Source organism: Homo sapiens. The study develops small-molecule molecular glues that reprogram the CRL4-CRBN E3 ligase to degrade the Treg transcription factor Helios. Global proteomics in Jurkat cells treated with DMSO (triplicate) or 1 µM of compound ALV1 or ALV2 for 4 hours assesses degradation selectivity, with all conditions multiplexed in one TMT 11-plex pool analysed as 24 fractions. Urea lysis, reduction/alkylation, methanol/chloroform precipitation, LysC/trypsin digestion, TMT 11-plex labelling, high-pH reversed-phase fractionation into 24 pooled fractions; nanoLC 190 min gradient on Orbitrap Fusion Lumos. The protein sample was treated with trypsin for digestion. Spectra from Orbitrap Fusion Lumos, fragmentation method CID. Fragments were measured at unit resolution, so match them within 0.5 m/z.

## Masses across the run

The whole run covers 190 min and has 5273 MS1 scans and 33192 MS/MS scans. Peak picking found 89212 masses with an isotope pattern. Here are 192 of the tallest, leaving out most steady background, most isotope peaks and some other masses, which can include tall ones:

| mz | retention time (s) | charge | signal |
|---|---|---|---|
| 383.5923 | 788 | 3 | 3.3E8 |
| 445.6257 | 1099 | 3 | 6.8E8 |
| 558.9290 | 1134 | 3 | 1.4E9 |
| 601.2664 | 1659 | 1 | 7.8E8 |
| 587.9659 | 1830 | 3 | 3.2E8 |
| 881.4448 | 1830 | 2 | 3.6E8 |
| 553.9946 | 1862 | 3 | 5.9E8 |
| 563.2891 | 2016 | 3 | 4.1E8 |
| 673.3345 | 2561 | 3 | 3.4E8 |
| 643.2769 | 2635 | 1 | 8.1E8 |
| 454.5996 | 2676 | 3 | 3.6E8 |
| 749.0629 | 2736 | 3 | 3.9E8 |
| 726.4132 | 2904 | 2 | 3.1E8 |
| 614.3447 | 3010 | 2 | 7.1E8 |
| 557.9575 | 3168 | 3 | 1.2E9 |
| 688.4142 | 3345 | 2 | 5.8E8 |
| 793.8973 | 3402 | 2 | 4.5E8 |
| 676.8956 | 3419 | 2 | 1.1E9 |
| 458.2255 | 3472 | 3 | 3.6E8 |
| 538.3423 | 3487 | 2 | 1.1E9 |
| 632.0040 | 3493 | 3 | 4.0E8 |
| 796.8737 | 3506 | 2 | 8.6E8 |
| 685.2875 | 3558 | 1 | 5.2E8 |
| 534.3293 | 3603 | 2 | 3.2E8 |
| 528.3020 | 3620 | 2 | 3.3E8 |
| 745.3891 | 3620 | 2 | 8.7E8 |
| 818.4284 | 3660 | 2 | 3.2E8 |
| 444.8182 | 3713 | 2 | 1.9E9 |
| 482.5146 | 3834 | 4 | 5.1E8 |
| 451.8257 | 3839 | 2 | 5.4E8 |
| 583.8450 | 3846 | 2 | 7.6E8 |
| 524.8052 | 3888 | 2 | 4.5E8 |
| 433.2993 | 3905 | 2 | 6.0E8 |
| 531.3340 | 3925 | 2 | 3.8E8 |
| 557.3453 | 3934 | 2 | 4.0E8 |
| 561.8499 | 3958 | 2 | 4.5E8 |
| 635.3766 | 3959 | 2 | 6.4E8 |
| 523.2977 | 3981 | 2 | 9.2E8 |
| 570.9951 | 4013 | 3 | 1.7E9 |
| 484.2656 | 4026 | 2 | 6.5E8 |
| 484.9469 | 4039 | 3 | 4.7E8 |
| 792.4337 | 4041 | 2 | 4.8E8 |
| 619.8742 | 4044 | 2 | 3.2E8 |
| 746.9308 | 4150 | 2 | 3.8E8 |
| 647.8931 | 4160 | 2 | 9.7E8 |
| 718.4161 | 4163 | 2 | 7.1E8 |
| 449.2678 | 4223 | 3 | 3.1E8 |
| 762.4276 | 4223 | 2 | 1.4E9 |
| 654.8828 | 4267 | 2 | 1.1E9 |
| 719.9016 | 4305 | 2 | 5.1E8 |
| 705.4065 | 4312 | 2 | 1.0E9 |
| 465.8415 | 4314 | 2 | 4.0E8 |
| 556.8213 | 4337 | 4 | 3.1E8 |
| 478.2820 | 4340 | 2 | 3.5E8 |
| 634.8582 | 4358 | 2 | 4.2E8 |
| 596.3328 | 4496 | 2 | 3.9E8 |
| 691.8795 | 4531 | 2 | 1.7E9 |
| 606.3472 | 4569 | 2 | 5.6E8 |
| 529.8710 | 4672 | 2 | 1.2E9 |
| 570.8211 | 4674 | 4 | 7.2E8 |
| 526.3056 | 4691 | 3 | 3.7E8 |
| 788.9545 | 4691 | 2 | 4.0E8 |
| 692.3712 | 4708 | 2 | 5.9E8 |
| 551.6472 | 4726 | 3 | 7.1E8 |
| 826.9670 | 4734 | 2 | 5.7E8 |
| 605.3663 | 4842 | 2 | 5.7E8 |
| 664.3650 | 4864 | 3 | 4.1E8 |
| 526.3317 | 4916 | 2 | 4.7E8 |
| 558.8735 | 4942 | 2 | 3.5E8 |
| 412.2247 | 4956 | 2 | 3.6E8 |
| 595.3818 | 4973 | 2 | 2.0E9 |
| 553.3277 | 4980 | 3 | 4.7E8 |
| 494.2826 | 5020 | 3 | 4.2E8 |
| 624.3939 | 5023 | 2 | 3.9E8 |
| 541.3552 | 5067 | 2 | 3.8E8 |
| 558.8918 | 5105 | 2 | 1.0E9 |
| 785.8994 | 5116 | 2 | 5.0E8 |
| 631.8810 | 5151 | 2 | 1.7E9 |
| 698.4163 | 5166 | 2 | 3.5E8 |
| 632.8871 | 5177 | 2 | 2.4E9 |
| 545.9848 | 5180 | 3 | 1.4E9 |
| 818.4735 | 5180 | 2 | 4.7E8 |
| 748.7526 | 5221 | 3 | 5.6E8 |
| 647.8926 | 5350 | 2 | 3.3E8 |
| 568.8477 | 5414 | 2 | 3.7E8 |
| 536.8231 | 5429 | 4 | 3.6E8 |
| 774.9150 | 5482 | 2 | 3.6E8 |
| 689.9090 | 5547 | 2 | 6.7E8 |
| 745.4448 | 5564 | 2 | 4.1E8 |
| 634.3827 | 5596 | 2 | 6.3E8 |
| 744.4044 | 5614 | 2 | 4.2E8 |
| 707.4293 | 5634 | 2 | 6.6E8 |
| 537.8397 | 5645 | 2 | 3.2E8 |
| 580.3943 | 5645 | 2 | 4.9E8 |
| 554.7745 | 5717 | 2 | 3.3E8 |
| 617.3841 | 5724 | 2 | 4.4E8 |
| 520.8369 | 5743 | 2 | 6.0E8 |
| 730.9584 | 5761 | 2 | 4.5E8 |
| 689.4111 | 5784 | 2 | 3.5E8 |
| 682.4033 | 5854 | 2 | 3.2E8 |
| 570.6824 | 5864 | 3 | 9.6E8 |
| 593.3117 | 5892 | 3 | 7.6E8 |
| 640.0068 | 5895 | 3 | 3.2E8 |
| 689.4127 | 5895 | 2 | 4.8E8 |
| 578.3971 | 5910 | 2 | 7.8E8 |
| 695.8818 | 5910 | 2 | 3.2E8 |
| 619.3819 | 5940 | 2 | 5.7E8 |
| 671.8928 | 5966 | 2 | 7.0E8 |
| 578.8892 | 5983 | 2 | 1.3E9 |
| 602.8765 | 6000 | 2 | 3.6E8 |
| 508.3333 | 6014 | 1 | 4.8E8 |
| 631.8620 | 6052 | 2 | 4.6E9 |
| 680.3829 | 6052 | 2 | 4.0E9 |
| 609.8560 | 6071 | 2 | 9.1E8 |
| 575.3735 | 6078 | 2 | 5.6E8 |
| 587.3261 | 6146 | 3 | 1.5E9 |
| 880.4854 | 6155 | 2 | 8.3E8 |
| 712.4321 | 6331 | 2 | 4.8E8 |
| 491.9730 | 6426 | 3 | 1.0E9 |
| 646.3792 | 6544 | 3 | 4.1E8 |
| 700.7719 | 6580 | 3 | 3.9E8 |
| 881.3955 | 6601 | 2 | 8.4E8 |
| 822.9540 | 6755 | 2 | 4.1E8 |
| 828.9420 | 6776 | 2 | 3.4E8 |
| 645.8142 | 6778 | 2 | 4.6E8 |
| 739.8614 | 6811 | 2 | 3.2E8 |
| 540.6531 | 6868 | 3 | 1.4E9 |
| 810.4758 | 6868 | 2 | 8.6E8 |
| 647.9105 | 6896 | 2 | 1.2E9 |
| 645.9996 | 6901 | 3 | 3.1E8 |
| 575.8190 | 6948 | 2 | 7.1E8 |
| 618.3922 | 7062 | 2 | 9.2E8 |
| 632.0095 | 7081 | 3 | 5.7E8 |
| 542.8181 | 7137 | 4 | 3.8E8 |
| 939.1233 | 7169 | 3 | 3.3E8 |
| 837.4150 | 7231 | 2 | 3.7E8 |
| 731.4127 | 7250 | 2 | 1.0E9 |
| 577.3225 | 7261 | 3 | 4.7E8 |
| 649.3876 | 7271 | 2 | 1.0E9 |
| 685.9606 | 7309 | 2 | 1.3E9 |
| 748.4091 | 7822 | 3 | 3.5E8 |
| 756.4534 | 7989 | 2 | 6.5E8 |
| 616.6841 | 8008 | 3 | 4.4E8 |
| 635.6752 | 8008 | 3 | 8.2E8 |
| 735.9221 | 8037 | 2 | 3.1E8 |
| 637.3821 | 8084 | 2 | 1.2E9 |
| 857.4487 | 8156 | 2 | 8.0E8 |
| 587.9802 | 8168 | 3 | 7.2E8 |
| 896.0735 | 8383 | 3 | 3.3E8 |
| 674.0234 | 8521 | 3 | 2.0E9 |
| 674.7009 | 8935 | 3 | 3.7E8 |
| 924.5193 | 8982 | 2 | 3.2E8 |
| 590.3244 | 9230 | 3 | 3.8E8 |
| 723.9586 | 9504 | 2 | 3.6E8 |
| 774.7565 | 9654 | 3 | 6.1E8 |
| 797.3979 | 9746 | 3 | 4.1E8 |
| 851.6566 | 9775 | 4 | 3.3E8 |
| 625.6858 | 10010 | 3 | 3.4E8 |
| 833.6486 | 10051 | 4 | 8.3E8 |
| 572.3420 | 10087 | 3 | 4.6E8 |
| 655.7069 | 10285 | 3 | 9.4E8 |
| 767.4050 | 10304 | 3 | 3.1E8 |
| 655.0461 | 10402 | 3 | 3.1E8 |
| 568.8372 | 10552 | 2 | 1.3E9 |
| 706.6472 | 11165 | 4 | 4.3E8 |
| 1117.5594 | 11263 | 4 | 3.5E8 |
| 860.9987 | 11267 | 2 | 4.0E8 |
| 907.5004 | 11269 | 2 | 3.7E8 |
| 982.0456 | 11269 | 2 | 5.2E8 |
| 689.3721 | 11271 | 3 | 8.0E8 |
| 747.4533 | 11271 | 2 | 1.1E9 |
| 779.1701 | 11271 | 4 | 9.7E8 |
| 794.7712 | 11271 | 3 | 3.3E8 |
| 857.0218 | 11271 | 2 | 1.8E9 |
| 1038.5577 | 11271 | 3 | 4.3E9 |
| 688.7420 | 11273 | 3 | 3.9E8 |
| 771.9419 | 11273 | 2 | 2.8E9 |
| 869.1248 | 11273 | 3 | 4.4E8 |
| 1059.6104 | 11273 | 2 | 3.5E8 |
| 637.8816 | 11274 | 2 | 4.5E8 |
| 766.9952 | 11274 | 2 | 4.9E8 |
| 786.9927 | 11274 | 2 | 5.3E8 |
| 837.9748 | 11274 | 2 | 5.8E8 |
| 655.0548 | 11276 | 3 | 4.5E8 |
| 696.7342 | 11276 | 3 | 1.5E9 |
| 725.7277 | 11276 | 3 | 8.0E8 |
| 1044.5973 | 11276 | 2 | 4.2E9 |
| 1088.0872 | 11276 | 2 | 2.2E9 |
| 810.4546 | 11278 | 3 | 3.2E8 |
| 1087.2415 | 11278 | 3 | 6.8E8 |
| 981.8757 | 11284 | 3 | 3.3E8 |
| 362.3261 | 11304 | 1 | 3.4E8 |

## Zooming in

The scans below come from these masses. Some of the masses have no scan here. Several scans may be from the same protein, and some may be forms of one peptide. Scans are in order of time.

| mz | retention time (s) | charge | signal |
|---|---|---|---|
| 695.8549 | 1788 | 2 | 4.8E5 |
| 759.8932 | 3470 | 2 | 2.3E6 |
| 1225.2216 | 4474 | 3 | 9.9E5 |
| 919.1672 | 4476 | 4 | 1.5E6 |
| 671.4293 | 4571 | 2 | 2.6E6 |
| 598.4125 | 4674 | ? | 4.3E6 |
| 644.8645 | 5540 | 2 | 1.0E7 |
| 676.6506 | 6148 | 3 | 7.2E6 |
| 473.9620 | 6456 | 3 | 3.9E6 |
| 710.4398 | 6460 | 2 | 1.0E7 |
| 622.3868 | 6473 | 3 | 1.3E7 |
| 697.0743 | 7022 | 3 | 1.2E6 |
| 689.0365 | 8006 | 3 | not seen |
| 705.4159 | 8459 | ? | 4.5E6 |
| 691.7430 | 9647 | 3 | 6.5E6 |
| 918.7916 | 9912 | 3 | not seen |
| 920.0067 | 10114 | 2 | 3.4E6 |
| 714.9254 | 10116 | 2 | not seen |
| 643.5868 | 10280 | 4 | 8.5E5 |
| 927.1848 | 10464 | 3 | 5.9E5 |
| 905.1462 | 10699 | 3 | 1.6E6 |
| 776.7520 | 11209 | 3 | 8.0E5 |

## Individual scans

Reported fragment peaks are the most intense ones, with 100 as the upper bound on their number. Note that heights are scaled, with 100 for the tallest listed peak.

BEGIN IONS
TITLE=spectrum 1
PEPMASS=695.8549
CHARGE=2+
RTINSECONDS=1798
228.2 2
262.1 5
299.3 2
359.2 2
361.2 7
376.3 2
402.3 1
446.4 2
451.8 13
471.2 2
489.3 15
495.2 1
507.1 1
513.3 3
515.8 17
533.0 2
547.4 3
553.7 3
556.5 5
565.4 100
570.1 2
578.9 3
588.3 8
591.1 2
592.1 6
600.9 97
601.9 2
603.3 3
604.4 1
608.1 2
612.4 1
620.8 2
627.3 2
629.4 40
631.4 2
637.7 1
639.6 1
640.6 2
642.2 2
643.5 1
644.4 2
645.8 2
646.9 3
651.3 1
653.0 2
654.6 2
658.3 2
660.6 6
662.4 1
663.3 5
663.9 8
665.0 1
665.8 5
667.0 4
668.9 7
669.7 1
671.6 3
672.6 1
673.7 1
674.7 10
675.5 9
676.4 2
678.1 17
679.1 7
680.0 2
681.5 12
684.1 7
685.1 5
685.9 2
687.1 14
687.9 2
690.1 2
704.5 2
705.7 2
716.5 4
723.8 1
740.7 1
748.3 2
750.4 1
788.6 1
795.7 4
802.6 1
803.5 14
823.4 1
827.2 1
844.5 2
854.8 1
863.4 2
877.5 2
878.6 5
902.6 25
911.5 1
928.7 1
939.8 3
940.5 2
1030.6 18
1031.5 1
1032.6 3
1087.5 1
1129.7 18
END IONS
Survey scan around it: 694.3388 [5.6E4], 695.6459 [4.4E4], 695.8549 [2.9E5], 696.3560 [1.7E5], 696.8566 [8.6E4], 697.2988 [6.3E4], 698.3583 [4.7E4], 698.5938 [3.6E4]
Interpreted peaks: 262.1: y_3, 361.2: y_4, 471.2: y_5-H2O, 489.3: y_5, 547.4: b_3, 588.3: y_6, 687.1: parent-H2O(2+), 716.5: y_7, 803.5: b_6, 844.5: y_9, 902.6: b_7, 1030.6: b_8, 1031.5: b_8+i, 1032.6: y_11, 1129.7: b_9
Putative IDs:
1) (tmt)-ESTGAQVQVAGD (almost certain)

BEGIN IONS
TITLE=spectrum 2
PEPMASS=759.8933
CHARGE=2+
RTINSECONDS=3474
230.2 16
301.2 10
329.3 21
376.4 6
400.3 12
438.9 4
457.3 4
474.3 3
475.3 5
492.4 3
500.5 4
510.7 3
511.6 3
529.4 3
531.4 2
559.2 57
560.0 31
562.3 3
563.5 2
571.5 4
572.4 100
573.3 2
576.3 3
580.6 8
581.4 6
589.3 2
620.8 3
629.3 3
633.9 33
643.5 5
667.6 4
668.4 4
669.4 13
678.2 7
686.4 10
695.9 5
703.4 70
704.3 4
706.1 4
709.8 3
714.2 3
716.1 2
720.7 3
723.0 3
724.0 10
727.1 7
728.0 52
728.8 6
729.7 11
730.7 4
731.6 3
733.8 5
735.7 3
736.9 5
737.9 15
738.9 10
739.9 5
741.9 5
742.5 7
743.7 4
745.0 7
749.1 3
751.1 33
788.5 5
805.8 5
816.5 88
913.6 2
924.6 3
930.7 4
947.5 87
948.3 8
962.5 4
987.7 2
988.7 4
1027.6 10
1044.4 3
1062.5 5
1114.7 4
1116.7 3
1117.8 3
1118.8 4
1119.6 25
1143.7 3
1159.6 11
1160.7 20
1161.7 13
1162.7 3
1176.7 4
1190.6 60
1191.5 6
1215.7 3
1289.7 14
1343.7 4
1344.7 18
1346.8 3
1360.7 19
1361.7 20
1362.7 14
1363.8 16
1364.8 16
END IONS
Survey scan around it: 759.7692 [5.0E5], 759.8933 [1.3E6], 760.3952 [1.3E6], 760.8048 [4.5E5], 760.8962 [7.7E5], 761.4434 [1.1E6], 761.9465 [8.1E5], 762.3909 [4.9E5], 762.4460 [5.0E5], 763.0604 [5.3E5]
Interpreted peaks: 301.2: a_1, 329.3: b_1, 400.3: b_2, 457.3: b_3, 475.3: y_4-NH3, 492.4: y_4, 572.4: b_4, 573.3: b_4+i, 686.4: y_6-NH3 or b_5-NH3, 703.4: y_6 or b_5, 751.1: parent-H2O(2+), 788.5: a_6, 816.5: y_7 or b_6, 913.6: b_7, 947.5: y_8, 1027.6: b_8, 1062.5: y_9, 1114.7: b_9, 1119.6: y_10, 1190.6: y_11, 1191.5: y_11+i, 1215.7: b_10, 1344.7: b_11
Putative IDs:
1) (tmt)-VAGDMLPNSTER (almost certain)

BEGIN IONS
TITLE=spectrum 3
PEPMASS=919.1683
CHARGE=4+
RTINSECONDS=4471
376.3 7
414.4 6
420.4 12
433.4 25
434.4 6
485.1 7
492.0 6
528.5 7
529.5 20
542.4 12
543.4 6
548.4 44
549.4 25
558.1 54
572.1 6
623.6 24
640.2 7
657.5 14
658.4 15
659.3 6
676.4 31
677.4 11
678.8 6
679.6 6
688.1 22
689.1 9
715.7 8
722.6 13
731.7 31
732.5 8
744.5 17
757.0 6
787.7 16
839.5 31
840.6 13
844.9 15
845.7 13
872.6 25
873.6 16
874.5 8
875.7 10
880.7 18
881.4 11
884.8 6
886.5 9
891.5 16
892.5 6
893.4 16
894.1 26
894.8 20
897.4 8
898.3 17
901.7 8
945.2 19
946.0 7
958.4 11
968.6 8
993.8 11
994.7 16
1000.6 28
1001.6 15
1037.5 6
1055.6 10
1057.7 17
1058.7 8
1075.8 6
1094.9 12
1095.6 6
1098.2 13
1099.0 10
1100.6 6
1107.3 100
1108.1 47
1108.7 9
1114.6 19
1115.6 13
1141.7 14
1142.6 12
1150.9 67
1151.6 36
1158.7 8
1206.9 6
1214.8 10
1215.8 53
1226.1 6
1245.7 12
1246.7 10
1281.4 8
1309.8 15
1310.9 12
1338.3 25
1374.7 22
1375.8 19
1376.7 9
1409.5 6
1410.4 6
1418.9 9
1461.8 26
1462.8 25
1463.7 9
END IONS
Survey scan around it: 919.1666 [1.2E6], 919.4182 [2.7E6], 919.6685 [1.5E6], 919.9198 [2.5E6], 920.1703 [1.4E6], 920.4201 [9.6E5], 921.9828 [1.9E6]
Interpreted peaks: 376.3: y_1, 414.4: b_2, 420.4: y_5(2+), 433.4: y_2, 434.4: y_2+i, 528.5: y_7(2+), 542.4: b_3, 543.4: b_3+i, 548.4: y_3, 558.1: b_9(2+), 657.5: b_4, 676.4: y_4, 677.4: y_4+i, 731.7: b_12(2+), 744.5: b_5, 787.7: y_13(2+), 839.5: y_5, 840.6: y_5+i, 872.6: b_6, 873.6: b_6+i, 880.7: y_15(2+), 893.4: b_15(2+), 945.2: y_16(2+), 958.4: b_16(2+), 968.6: y_6, 993.8: b_17(2+), 994.7: y_17(2+), 1000.6: b_7, 1001.6: b_7+i, 1037.5: y_7-H2O, 1055.6: y_7, 1057.7: b_8, 1107.3: y_19(2+), 1114.6: b_9, 1115.6: b_9+i, 1142.6: y_8, 1150.9: y_20(2+), 1245.7: b_10, 1246.7: b_10+i, 1374.7: b_11, 1375.8: b_11+i, 1461.8: b_12, 1462.8: b_12+i
Putative IDs:
1) (tmt)-LAQDSQQGGMESPQVEADSGDGDSSEYQDGK(tmt) (almost certain)

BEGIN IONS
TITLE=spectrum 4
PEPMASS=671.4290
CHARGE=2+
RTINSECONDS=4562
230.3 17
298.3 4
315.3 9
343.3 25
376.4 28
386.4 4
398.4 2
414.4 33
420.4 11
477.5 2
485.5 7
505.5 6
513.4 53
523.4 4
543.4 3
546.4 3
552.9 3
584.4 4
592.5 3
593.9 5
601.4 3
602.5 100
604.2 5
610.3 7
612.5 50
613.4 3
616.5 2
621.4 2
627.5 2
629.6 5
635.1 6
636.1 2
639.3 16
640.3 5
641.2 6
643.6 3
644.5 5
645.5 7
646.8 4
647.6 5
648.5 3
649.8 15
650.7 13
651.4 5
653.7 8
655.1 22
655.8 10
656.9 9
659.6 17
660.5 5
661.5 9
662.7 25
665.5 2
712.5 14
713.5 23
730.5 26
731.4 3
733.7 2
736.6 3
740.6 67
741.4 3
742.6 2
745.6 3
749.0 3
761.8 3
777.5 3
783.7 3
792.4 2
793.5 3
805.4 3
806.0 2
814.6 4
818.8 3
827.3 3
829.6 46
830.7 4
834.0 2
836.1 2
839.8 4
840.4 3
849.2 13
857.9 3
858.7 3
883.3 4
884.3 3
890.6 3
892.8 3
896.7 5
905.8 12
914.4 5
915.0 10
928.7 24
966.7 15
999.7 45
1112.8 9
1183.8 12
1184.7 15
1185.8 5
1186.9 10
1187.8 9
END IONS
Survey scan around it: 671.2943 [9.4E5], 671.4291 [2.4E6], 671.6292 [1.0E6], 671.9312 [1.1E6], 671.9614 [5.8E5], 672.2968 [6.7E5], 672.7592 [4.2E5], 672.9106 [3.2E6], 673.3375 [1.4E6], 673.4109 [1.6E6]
Interpreted peaks: 315.3: a_1, 343.3: b_1, 376.4: y_1, 386.4: a_2, 414.4: b_2, 485.5: a_3, 505.5: y_2, 513.4: b_3, 602.5: y_3, 612.5: b_4, 613.4: b_4+i, 662.7: parent-H2O(2+), 712.5: y_4-H2O, 713.5: y_4-NH3, 730.5: y_4, 731.4: y_4+i, 740.6: b_5, 741.4: b_5+i, 829.6: y_5, 830.7: y_5+i, 928.7: y_6, 966.7: b_7, 999.7: y_7
Putative IDs:
1) (tmt)-IAVVQPEK(tmt) (almost certain)

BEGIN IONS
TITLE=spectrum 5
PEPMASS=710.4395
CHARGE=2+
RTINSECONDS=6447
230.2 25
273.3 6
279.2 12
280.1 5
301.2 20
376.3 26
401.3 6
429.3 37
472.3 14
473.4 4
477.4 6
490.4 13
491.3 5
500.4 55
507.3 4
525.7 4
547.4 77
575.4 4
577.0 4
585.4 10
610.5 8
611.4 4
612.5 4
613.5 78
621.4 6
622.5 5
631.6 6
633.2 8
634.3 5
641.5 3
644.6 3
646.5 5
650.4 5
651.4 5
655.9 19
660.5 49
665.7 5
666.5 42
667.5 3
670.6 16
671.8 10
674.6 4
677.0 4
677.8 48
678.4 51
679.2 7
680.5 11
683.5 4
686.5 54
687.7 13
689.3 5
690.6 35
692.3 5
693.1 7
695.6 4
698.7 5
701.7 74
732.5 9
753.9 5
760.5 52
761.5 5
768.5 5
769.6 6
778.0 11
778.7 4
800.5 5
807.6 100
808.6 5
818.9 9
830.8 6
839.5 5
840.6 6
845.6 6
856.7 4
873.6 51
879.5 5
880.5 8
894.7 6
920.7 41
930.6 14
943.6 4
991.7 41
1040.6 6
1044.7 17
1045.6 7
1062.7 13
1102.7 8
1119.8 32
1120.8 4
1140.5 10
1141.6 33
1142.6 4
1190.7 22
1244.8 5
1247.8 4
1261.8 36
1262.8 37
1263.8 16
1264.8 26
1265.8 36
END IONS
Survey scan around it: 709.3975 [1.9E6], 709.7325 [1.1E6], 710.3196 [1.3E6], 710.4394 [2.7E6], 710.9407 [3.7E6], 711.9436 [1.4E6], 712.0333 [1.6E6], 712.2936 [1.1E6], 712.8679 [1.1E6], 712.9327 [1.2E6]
Interpreted peaks: 273.3: a_1, 301.2: b_1, 376.3: y_1, 401.3: a_2, 429.3: b_2, 472.3: a_3 or y_2-H2O, 490.4: y_2, 491.3: y_2+i, 500.4: b_3, 547.4: y_3, 613.5: b_4, 660.5: y_4, 701.7: parent-H2O(2+), 732.5: a_5, 760.5: b_5, 761.5: b_5+i, 807.6: y_5, 808.6: y_5+i, 845.6: a_6, 856.7: b_6-NH3, 873.6: b_6, 920.7: y_6, 930.6: b_7, 991.7: y_7, 1044.7: b_8, 1045.6: b_8+i, 1102.7: y_8-NH3, 1119.8: y_8, 1120.8: y_8+i
Putative IDs:
1) (tmt)-AQAIFLGNK(tmt) (almost certain)

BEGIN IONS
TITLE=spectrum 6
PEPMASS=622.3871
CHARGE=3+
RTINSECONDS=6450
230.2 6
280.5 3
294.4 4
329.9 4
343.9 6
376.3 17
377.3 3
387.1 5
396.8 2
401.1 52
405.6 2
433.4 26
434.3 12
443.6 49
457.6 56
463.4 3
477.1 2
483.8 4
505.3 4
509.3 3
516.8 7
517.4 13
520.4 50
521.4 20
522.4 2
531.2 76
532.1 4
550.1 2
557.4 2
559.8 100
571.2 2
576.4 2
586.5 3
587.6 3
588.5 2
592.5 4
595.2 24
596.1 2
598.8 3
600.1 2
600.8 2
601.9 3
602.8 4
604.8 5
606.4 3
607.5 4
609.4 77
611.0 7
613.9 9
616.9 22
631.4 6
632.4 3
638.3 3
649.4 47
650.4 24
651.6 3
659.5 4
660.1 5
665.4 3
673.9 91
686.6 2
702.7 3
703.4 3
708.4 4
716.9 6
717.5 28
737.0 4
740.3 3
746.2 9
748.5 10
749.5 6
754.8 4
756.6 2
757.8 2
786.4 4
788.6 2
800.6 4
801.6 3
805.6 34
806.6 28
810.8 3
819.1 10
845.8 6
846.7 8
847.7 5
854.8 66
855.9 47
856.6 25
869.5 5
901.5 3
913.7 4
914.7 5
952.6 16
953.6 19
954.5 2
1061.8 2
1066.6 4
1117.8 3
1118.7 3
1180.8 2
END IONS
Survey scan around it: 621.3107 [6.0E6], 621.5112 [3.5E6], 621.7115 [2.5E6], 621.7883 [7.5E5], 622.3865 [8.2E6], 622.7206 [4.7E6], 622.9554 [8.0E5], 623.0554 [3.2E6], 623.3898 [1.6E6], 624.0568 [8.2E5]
Interpreted peaks: 376.3: y_1, 377.3: y_1+i, 401.1: b_3(2+), 433.4: y_2, 457.6: b_4(2+), 520.4: y_3, 521.4: y_3+i, 531.2: b_5(2+), 559.8: b_6(2+), 609.4: b_7(2+), 649.4: y_4, 650.4: y_4+i, 673.9: b_8(2+), 686.6: b_2, 748.5: y_5, 749.5: y_5+i, 800.6: b_3, 805.6: y_6, 913.7: b_4, 952.6: y_7, 1117.8: b_6
Putative IDs:
1) (tmt)-K(tmt)VNIFGVESGK(tmt) (almost certain)

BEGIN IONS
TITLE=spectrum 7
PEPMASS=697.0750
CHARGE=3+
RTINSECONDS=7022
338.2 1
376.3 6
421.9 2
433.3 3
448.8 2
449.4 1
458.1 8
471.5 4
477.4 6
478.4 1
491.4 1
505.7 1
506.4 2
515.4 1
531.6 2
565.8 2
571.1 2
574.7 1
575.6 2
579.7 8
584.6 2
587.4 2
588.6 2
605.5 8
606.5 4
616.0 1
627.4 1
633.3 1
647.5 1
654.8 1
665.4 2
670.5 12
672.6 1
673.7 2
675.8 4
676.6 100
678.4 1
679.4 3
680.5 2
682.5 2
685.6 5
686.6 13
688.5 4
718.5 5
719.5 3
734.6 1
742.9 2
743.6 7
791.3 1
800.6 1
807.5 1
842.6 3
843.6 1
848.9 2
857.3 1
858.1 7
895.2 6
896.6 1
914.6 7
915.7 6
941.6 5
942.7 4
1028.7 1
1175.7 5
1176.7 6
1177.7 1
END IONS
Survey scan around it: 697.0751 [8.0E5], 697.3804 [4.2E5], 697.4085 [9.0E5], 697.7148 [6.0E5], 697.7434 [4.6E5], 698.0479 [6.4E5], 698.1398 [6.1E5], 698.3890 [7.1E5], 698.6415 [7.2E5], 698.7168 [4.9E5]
Interpreted peaks: 376.3: y_1, 458.1: y_6(2+), 477.4: y_2, 478.4: y_2+i, 584.6: b_3, 605.5: y_3, 606.5: y_3+i, 670.5: a_4, 686.6: b_11(2+), 718.5: y_4, 742.9: b_12(2+), 842.6: b_6, 843.6: b_6+i, 914.6: y_6, 941.6: b_7, 1175.7: b_9
Putative IDs:
1) (tmt)-QLLNSGVSM(ox)PVIQTK(tmt) (almost certain)

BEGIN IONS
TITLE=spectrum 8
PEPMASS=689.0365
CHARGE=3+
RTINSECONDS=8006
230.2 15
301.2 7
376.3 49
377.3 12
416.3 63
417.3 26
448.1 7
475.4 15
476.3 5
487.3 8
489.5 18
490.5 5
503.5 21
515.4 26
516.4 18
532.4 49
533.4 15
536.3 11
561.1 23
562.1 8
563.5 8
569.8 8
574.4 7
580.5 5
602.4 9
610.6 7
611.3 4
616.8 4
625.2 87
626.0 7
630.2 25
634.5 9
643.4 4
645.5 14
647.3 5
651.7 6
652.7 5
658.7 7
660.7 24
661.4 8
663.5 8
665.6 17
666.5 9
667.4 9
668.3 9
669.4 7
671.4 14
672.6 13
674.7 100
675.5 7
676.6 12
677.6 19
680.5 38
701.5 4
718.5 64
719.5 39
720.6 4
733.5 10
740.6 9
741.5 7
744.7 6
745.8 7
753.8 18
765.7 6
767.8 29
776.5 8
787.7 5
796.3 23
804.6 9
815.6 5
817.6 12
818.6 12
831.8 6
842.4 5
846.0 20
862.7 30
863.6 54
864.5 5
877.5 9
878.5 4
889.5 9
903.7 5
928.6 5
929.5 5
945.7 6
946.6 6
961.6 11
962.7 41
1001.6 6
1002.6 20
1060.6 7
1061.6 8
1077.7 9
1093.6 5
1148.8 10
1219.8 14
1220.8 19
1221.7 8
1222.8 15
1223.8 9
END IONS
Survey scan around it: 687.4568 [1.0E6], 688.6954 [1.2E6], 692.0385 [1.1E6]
Interpreted peaks: 376.3: y_1, 377.3: y_1+i, 475.4: y_2, 476.3: y_2+i, 503.5: b_6(2+), 515.4: y_3-NH3, 532.4: y_3, 533.4: y_3+i, 561.1: b_7(2+), 625.2: b_8(2+), 663.5: y_9(2+), 674.7: b_9(2+), 701.5: y_4-NH3, 718.5: y_4, 719.5: y_4+i, 740.6: b_4, 767.8: b_10(2+), 796.3: b_11(2+), 817.6: y_5, 877.5: b_5, 878.5: b_5+i, 945.7: y_6, 1060.6: y_7
Putative IDs:
1) (tmt)-TFFDHQDQVWGVK(tmt) (almost certain)

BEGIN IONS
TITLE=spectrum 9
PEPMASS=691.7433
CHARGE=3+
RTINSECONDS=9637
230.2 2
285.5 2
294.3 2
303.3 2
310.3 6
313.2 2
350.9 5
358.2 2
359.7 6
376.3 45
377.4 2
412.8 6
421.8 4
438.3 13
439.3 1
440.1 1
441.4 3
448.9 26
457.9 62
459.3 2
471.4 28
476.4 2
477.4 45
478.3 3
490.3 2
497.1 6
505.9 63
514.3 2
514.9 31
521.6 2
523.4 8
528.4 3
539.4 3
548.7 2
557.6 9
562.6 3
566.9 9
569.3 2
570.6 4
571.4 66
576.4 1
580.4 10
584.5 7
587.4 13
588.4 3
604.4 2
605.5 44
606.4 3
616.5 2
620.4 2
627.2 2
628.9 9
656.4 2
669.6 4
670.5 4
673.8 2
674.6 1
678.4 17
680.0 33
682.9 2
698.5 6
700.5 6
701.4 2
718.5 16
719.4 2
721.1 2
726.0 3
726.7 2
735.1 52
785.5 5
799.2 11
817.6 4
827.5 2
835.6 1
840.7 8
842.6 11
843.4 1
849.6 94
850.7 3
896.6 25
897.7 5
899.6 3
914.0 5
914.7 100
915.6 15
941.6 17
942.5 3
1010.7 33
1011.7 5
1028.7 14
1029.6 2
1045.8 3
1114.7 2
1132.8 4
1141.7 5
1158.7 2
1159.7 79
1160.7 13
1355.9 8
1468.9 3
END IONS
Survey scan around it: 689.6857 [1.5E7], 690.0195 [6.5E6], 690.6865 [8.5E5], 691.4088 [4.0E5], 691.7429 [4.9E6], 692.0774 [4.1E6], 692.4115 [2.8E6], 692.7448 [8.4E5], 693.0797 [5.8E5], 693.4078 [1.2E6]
Compared with scan 7, the neutral mass is about 16.00 Da lighter. Recurring here: scan 7's b_6, b_7, y_1, y_2, y_3, y_4, y_6 and y_6(2+). Moved by the same mass, divided by the ion's charge: scan 7's b_9 to 1159.7, b_11(2+) to 678.4, b_12(2+) to 735.1.
Interpreted peaks: 376.3: y_1, 377.4: y_1+i, 457.9: y_6(2+), 459.3: y_2-H2O, 471.4: b_2 or b_7(2+), 477.4: y_2, 478.3: y_2+i, 505.9: b_8-H2O(2+), 514.9: b_8(2+), 523.4: y_7(2+), 566.9: y_8(2+), 571.4: b_9-H2O(2+), 580.4: b_9(2+), 584.5: b_3, 587.4: y_3-H2O, 605.5: y_3, 606.4: y_3+i, 628.9: b_10(2+), 669.6: b_11-H2O(2+), 678.4: b_11(2+), 698.5: b_4, 700.5: y_4-H2O, 701.4: y_4-H2O+i, 718.5: y_4, 719.4: y_4+i, 726.0: b_12-H2O(2+), 735.1: b_12(2+), 785.5: b_5, 799.2: b_13(2+), 817.6: y_5, 840.7: b_14-H2O(2+), 842.6: b_6, 843.4: b_6+i, 849.6: b_14(2+), 896.6: y_6-H2O, 914.7: y_6, 915.6: y_6+i, 941.6: b_7, 942.5: b_7+i, 1010.7: b_8-H2O, 1011.7: b_8-H2O+i, 1028.7: b_8, 1029.6: b_8+i, 1045.8: y_7, 1132.8: y_8, 1141.7: b_9-H2O, 1159.7: b_9, 1160.7: b_9+i, 1355.9: b_11, 1468.9: b_12
Putative IDs:
1) (tmt)-QLLNSGVSMPVIQTK(tmt) (almost certain)

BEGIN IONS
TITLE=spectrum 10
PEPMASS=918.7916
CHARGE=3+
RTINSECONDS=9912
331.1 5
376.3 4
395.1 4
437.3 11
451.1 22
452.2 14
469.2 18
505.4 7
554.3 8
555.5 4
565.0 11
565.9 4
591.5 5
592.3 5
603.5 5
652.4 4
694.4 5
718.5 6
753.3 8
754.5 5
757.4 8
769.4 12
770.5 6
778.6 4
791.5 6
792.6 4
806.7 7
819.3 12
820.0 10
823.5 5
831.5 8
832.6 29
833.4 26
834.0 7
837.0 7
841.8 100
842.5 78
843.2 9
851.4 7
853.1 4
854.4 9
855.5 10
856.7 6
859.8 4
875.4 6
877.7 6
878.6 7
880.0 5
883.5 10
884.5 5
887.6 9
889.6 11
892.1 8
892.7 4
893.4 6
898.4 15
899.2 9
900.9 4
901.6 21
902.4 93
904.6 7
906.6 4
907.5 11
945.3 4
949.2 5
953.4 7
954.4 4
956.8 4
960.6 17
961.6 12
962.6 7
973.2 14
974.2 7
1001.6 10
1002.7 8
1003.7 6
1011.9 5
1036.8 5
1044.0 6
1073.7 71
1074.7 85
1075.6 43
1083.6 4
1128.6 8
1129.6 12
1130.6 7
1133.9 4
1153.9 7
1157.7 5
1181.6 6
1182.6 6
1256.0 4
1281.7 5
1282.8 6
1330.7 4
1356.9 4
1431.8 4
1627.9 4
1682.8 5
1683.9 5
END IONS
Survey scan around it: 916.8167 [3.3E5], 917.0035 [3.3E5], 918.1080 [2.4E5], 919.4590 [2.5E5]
Interpreted peaks: 565.0: y_14(2+), 603.5: b_3, 718.5: b_4, 757.4: y_10-NH3, 832.6: y_21-H2O(2+), 841.8: y_21(2+), 898.4: y_22(2+) or b_16(2+), 960.6: y_12 or b_6, 1073.7: b_7, 1128.6: y_14
Putative IDs:
1) (tmt)-MELDLELPPGTGGSPAEGGGSGGGGGLR (highly likely)

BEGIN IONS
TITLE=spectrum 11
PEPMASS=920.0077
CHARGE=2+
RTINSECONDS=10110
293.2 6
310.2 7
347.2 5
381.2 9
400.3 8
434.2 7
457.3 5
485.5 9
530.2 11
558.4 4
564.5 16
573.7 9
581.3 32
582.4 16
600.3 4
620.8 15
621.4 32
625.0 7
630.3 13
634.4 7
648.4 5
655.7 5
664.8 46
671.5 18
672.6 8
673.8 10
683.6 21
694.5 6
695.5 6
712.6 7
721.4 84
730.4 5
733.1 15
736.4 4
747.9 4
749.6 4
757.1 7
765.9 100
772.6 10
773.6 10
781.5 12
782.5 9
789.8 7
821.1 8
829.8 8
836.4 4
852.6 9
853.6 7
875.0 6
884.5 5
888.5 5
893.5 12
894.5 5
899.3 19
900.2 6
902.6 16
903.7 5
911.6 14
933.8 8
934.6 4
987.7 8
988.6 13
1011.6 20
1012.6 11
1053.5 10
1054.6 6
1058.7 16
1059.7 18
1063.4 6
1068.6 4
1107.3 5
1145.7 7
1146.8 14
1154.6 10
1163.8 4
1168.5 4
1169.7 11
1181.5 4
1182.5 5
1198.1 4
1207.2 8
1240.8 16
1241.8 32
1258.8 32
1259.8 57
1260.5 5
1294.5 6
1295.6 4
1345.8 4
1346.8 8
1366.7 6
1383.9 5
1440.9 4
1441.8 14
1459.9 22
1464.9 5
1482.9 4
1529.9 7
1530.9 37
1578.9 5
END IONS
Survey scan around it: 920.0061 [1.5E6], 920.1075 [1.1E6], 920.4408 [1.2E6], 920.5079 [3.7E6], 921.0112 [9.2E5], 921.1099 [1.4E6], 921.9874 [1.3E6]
Interpreted peaks: 293.2: y_2-NH3, 310.2: y_2, 381.2: y_3, 457.3: b_2, 558.4: b_3, 581.3: y_5, 582.4: y_5+i, 671.5: b_4, 672.6: b_4+i, 694.5: y_6, 772.6: b_5, 781.5: y_7, 829.8: b_6, 852.6: y_8, 888.5: a_7, 987.7: b_8, 1058.7: b_9, 1145.7: b_10, 1168.5: y_12, 1240.8: b_11-H2O, 1241.8: b_11-NH3, 1258.8: b_11, 1345.8: b_12, 1440.9: b_13-H2O, 1441.8: b_13-NH3, 1464.9: y_15-NH3, 1529.9: b_14
Putative IDs:
1) (tmt)-QVTITGSAASISLAQY (almost certain)

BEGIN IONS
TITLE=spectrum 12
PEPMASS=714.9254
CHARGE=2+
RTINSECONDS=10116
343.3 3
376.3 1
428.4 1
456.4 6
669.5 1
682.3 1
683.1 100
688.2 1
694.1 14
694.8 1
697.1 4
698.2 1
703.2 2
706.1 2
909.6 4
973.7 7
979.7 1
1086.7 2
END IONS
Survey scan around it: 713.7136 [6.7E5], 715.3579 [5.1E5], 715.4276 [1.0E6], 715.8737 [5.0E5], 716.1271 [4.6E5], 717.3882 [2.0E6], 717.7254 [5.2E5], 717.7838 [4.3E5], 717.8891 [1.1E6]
Interpreted peaks: 343.3: b_1, 428.4: a_2, 456.4: b_2, 706.1: parent-H2O(2+), 973.7: y_9, 979.7: b_7
Putative IDs:
1) (tmt)-LIPEALLAGM(ox)R (highly likely)

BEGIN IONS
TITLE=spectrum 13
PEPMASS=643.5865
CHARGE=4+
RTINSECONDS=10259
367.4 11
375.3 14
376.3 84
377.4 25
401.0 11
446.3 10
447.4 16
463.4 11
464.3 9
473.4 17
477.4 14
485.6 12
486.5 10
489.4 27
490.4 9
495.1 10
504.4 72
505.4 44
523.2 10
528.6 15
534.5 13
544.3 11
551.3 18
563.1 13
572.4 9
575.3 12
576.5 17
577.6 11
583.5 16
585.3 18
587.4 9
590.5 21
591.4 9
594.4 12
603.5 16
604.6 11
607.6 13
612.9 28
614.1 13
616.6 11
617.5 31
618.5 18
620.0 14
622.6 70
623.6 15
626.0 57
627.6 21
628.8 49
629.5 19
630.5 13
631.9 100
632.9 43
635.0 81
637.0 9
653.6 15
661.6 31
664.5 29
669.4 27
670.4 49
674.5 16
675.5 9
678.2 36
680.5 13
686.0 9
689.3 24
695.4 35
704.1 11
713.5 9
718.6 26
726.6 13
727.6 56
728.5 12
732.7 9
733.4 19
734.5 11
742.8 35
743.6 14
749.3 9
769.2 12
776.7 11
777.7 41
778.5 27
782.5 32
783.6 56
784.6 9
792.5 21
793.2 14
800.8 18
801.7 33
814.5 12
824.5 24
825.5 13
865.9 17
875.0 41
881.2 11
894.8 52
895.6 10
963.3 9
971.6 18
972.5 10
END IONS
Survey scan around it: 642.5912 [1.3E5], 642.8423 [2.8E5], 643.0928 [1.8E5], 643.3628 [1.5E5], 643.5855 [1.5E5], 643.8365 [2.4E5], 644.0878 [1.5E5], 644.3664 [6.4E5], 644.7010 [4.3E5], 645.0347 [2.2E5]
Interpreted peaks: 376.3: y_1, 489.4: y_2, 490.4: y_2+i, 551.3: b_3, 590.5: y_3, 591.4: y_3+i, 612.9: y_9(2+), 661.6: b_15(3+) or y_10-H2O(2+), 664.5: b_4, 670.4: y_10(2+), 674.5: b_9(2+) or y_15(3+), 727.6: y_11(2+), 742.8: b_10(2+), 824.5: b_5, 825.5: b_5+i, 894.8: b_13(2+), 971.6: b_6, 972.5: b_6+i
Putative IDs:
1) (tmt)-FSSLC(cam)FFNDHVGFHGTIK(tmt) (almost certain)

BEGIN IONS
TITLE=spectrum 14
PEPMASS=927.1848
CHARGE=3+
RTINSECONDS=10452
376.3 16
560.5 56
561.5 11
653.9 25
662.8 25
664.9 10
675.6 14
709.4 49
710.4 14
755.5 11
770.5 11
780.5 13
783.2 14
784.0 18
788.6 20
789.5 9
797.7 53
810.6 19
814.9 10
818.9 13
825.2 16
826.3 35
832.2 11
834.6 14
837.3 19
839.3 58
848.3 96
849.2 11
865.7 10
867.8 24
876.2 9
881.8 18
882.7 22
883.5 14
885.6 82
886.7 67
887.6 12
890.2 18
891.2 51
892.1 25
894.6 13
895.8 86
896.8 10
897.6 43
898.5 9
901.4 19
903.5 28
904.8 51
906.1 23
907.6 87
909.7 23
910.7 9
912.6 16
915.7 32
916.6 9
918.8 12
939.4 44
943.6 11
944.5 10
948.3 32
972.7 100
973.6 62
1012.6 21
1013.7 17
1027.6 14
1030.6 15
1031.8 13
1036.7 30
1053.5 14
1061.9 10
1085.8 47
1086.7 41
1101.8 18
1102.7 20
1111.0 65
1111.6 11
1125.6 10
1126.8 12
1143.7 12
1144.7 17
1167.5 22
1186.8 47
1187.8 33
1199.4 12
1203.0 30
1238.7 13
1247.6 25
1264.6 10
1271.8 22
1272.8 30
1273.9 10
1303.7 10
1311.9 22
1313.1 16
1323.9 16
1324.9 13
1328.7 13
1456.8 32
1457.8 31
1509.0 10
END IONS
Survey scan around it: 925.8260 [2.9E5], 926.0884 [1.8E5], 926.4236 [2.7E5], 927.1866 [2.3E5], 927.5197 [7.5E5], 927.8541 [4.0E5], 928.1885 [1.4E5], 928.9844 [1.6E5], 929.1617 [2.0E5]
Interpreted peaks: 376.3: y_1, 560.5: y_3, 561.5: y_3+i, 664.9: b_11(2+), 675.6: y_4, 709.4: b_5, 710.4: b_5+i, 780.5: b_6, 788.6: y_5 or b_13-H2O(2+), 797.7: b_13(2+), 848.3: b_14(2+), 885.6: y_6, 904.8: b_15(2+), 943.6: b_7, 948.3: b_16(2+), 972.7: y_7, 973.6: y_7+i, 1012.6: b_8-H2O, 1013.7: b_8-H2O+i, 1030.6: b_8, 1085.8: y_8, 1101.8: b_19-H2O(2+), 1111.0: b_19(2+), 1125.6: b_9-H2O, 1143.7: b_9, 1186.8: y_9, 1187.8: y_9+i, 1203.0: b_21(2+), 1271.8: b_10, 1323.9: y_10, 1324.9: y_10+i, 1328.7: b_11, 1456.8: b_12, 1457.8: b_12+i, 1509.0: y_12
Putative IDs:
1) (tmt)-GPPLDAYSIQGQHTISPLDLAK(tmt) (almost certain)

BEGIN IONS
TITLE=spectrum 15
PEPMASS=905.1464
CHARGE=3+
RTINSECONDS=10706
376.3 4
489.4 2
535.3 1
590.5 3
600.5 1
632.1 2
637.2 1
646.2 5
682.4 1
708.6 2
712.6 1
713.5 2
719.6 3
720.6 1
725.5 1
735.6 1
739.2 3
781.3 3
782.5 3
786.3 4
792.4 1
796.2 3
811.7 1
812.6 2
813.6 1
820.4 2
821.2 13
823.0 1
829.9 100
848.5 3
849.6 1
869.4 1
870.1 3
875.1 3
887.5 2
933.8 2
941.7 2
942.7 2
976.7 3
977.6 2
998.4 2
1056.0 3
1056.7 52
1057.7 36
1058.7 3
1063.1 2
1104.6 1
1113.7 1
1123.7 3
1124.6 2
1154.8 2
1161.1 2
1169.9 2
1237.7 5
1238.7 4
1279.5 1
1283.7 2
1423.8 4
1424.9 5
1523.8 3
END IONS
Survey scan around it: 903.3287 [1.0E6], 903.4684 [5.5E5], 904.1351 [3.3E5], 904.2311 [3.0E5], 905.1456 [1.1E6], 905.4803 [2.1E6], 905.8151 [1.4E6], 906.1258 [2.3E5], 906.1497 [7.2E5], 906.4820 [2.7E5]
Interpreted peaks: 376.3: y_1, 489.4: y_2, 590.5: y_3, 646.2: b_9(2+), 713.5: b_4, 719.6: y_4, 720.6: y_4+i, 739.2: b_10(2+), 796.2: b_11(2+), 812.6: b_5, 813.6: b_5+i, 821.2: y_11-NH3(2+), 829.9: y_11(2+), 848.5: y_5, 849.6: y_5+i, 976.7: y_6, 977.6: y_6+i, 1056.7: b_7, 1123.7: y_7, 1124.6: y_7+i, 1237.7: y_8, 1238.7: y_8+i, 1423.8: y_9
Putative IDs:
1) (tmt)-ELQLVEDPHWNFQEETLK(tmt) (almost certain)

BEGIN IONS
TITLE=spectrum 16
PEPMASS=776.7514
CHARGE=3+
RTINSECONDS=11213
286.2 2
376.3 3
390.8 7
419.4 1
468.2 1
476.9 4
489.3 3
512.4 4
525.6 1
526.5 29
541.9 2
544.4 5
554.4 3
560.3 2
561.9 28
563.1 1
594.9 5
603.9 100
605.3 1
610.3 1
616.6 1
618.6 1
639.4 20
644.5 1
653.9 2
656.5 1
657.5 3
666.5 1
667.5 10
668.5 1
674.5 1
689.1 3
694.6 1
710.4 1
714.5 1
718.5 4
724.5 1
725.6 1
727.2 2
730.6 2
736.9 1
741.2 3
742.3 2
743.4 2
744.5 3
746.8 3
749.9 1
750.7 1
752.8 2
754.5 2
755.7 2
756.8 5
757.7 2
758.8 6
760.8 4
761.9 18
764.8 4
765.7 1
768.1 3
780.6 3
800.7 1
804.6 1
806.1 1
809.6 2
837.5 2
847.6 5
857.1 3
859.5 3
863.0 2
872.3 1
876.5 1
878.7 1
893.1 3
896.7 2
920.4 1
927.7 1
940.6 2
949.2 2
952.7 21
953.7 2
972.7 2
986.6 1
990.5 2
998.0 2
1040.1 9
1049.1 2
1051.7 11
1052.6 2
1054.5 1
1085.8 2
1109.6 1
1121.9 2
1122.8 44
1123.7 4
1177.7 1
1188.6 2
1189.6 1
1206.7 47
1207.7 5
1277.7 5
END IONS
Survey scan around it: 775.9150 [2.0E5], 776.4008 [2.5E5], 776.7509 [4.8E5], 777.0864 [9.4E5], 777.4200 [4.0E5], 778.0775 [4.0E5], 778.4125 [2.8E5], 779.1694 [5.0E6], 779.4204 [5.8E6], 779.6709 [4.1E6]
Interpreted peaks: 526.5: a_4 or b_9(2+), 554.4: b_4, 561.9: b_10(2+), 594.9: y_11-H2O(2+), 603.9: y_11(2+), 639.4: y_12(2+), 667.5: b_5, 668.5: b_5+i, 689.1: y_13(2+), 718.5: y_7, 780.6: b_6, 847.6: y_8, 949.2: b_17(2+), 952.7: b_8, 953.7: b_8+i, 1040.1: b_19-H2O(2+), 1051.7: b_9, 1052.6: b_9+i, 1122.8: b_10, 1123.7: b_10+i, 1206.7: y_11, 1207.7: y_11+i, 1277.7: y_12
Putative IDs:
1) (tmt)-PGGLLLGDVAPN(deam)FEANTTVGR (highly likely)

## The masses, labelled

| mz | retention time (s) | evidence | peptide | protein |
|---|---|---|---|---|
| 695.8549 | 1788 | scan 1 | (tmt)-ESTGAQVQVAGD | PCBP1 (or a close relative) |
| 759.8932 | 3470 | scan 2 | (tmt)-VAGDMLPNSTER | PCBP1 (or a close relative) |
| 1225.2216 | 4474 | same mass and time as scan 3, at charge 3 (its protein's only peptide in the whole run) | (tmt)-LAQDSQQGGMESPQVEADSGDGDSSEYQDGK(tmt) | DNMT3B (rests on one peptide) |
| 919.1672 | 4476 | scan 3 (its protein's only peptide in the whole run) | (tmt)-LAQDSQQGGMESPQVEADSGDGDSSEYQDGK(tmt) | DNMT3B (rests on one peptide) |
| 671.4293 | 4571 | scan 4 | (tmt)-IAVVQPEK(tmt) | SFMBT2 (or a close relative) |
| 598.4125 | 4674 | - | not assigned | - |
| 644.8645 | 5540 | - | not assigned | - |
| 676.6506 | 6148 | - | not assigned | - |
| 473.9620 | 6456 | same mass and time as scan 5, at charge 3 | (tmt)-AQAIFLGNK(tmt) | NEPRO |
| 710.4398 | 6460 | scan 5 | (tmt)-AQAIFLGNK(tmt) | NEPRO |
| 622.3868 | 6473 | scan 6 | (tmt)-K(tmt)VNIFGVESGK(tmt) | SKIC8 |
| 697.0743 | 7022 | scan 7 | (tmt)-QLLNSGVSM(ox)PVIQTK(tmt) | NEPRO |
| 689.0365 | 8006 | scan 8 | (tmt)-TFFDHQDQVWGVK(tmt) | SKIC8 |
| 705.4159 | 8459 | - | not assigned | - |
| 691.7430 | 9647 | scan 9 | (tmt)-QLLNSGVSMPVIQTK(tmt) | NEPRO |
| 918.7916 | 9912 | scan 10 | (tmt)-MELDLELPPGTGGSPAEGGGSGGGGGLR | PABIR1 |
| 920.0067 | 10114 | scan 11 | (tmt)-QVTITGSAASISLAQY | PCBP1 (or a close relative) |
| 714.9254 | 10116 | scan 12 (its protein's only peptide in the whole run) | (tmt)-LIPEALLAGM(ox)R | BEND3 (rests on one peptide) |
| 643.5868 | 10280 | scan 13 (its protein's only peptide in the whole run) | (tmt)-FSSLC(cam)FFNDHVGFHGTIK(tmt) | PUS7L (rests on one peptide) |
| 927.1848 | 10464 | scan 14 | (tmt)-GPPLDAYSIQGQHTISPLDLAK(tmt) | PCBP1 |
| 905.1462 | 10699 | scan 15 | (tmt)-ELQLVEDPHWNFQEETLK(tmt) | SFMBT2 |
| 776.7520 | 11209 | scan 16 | (tmt)-PGGLLLGDVAPN(deam)FEANTTVGR | PRDX6 |

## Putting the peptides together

- Scans 1, 2, 11 and 14: 4 peptides of Poly(rC)-binding protein 1 (PCBP1, Q15365). These scans cover residues 125-144, 216-237 and 326-341 of its 356 residues. 3 of the peptides could also come from a close relative.
- Scans 4 and 15: 2 peptides of Scm-like with four MBT domains protein 2 (SFMBT2, Q5VUG0). These scans cover residues 488-495 and 584-601 of its 894 residues. 1 of the peptides could also come from a close relative.
- Scans 5, 7 and 9: 2 peptides of Nucleolus and neural progenitor protein (NEPRO, Q6NW34). These scans cover residues 388-396 and 505-519 of its 567 residues.
- Scans 6 and 8: 2 peptides of Superkiller complex protein 8 (SKIC8, Q9GZS3). These scans cover residues 129-139 and 269-281 of its 305 residues.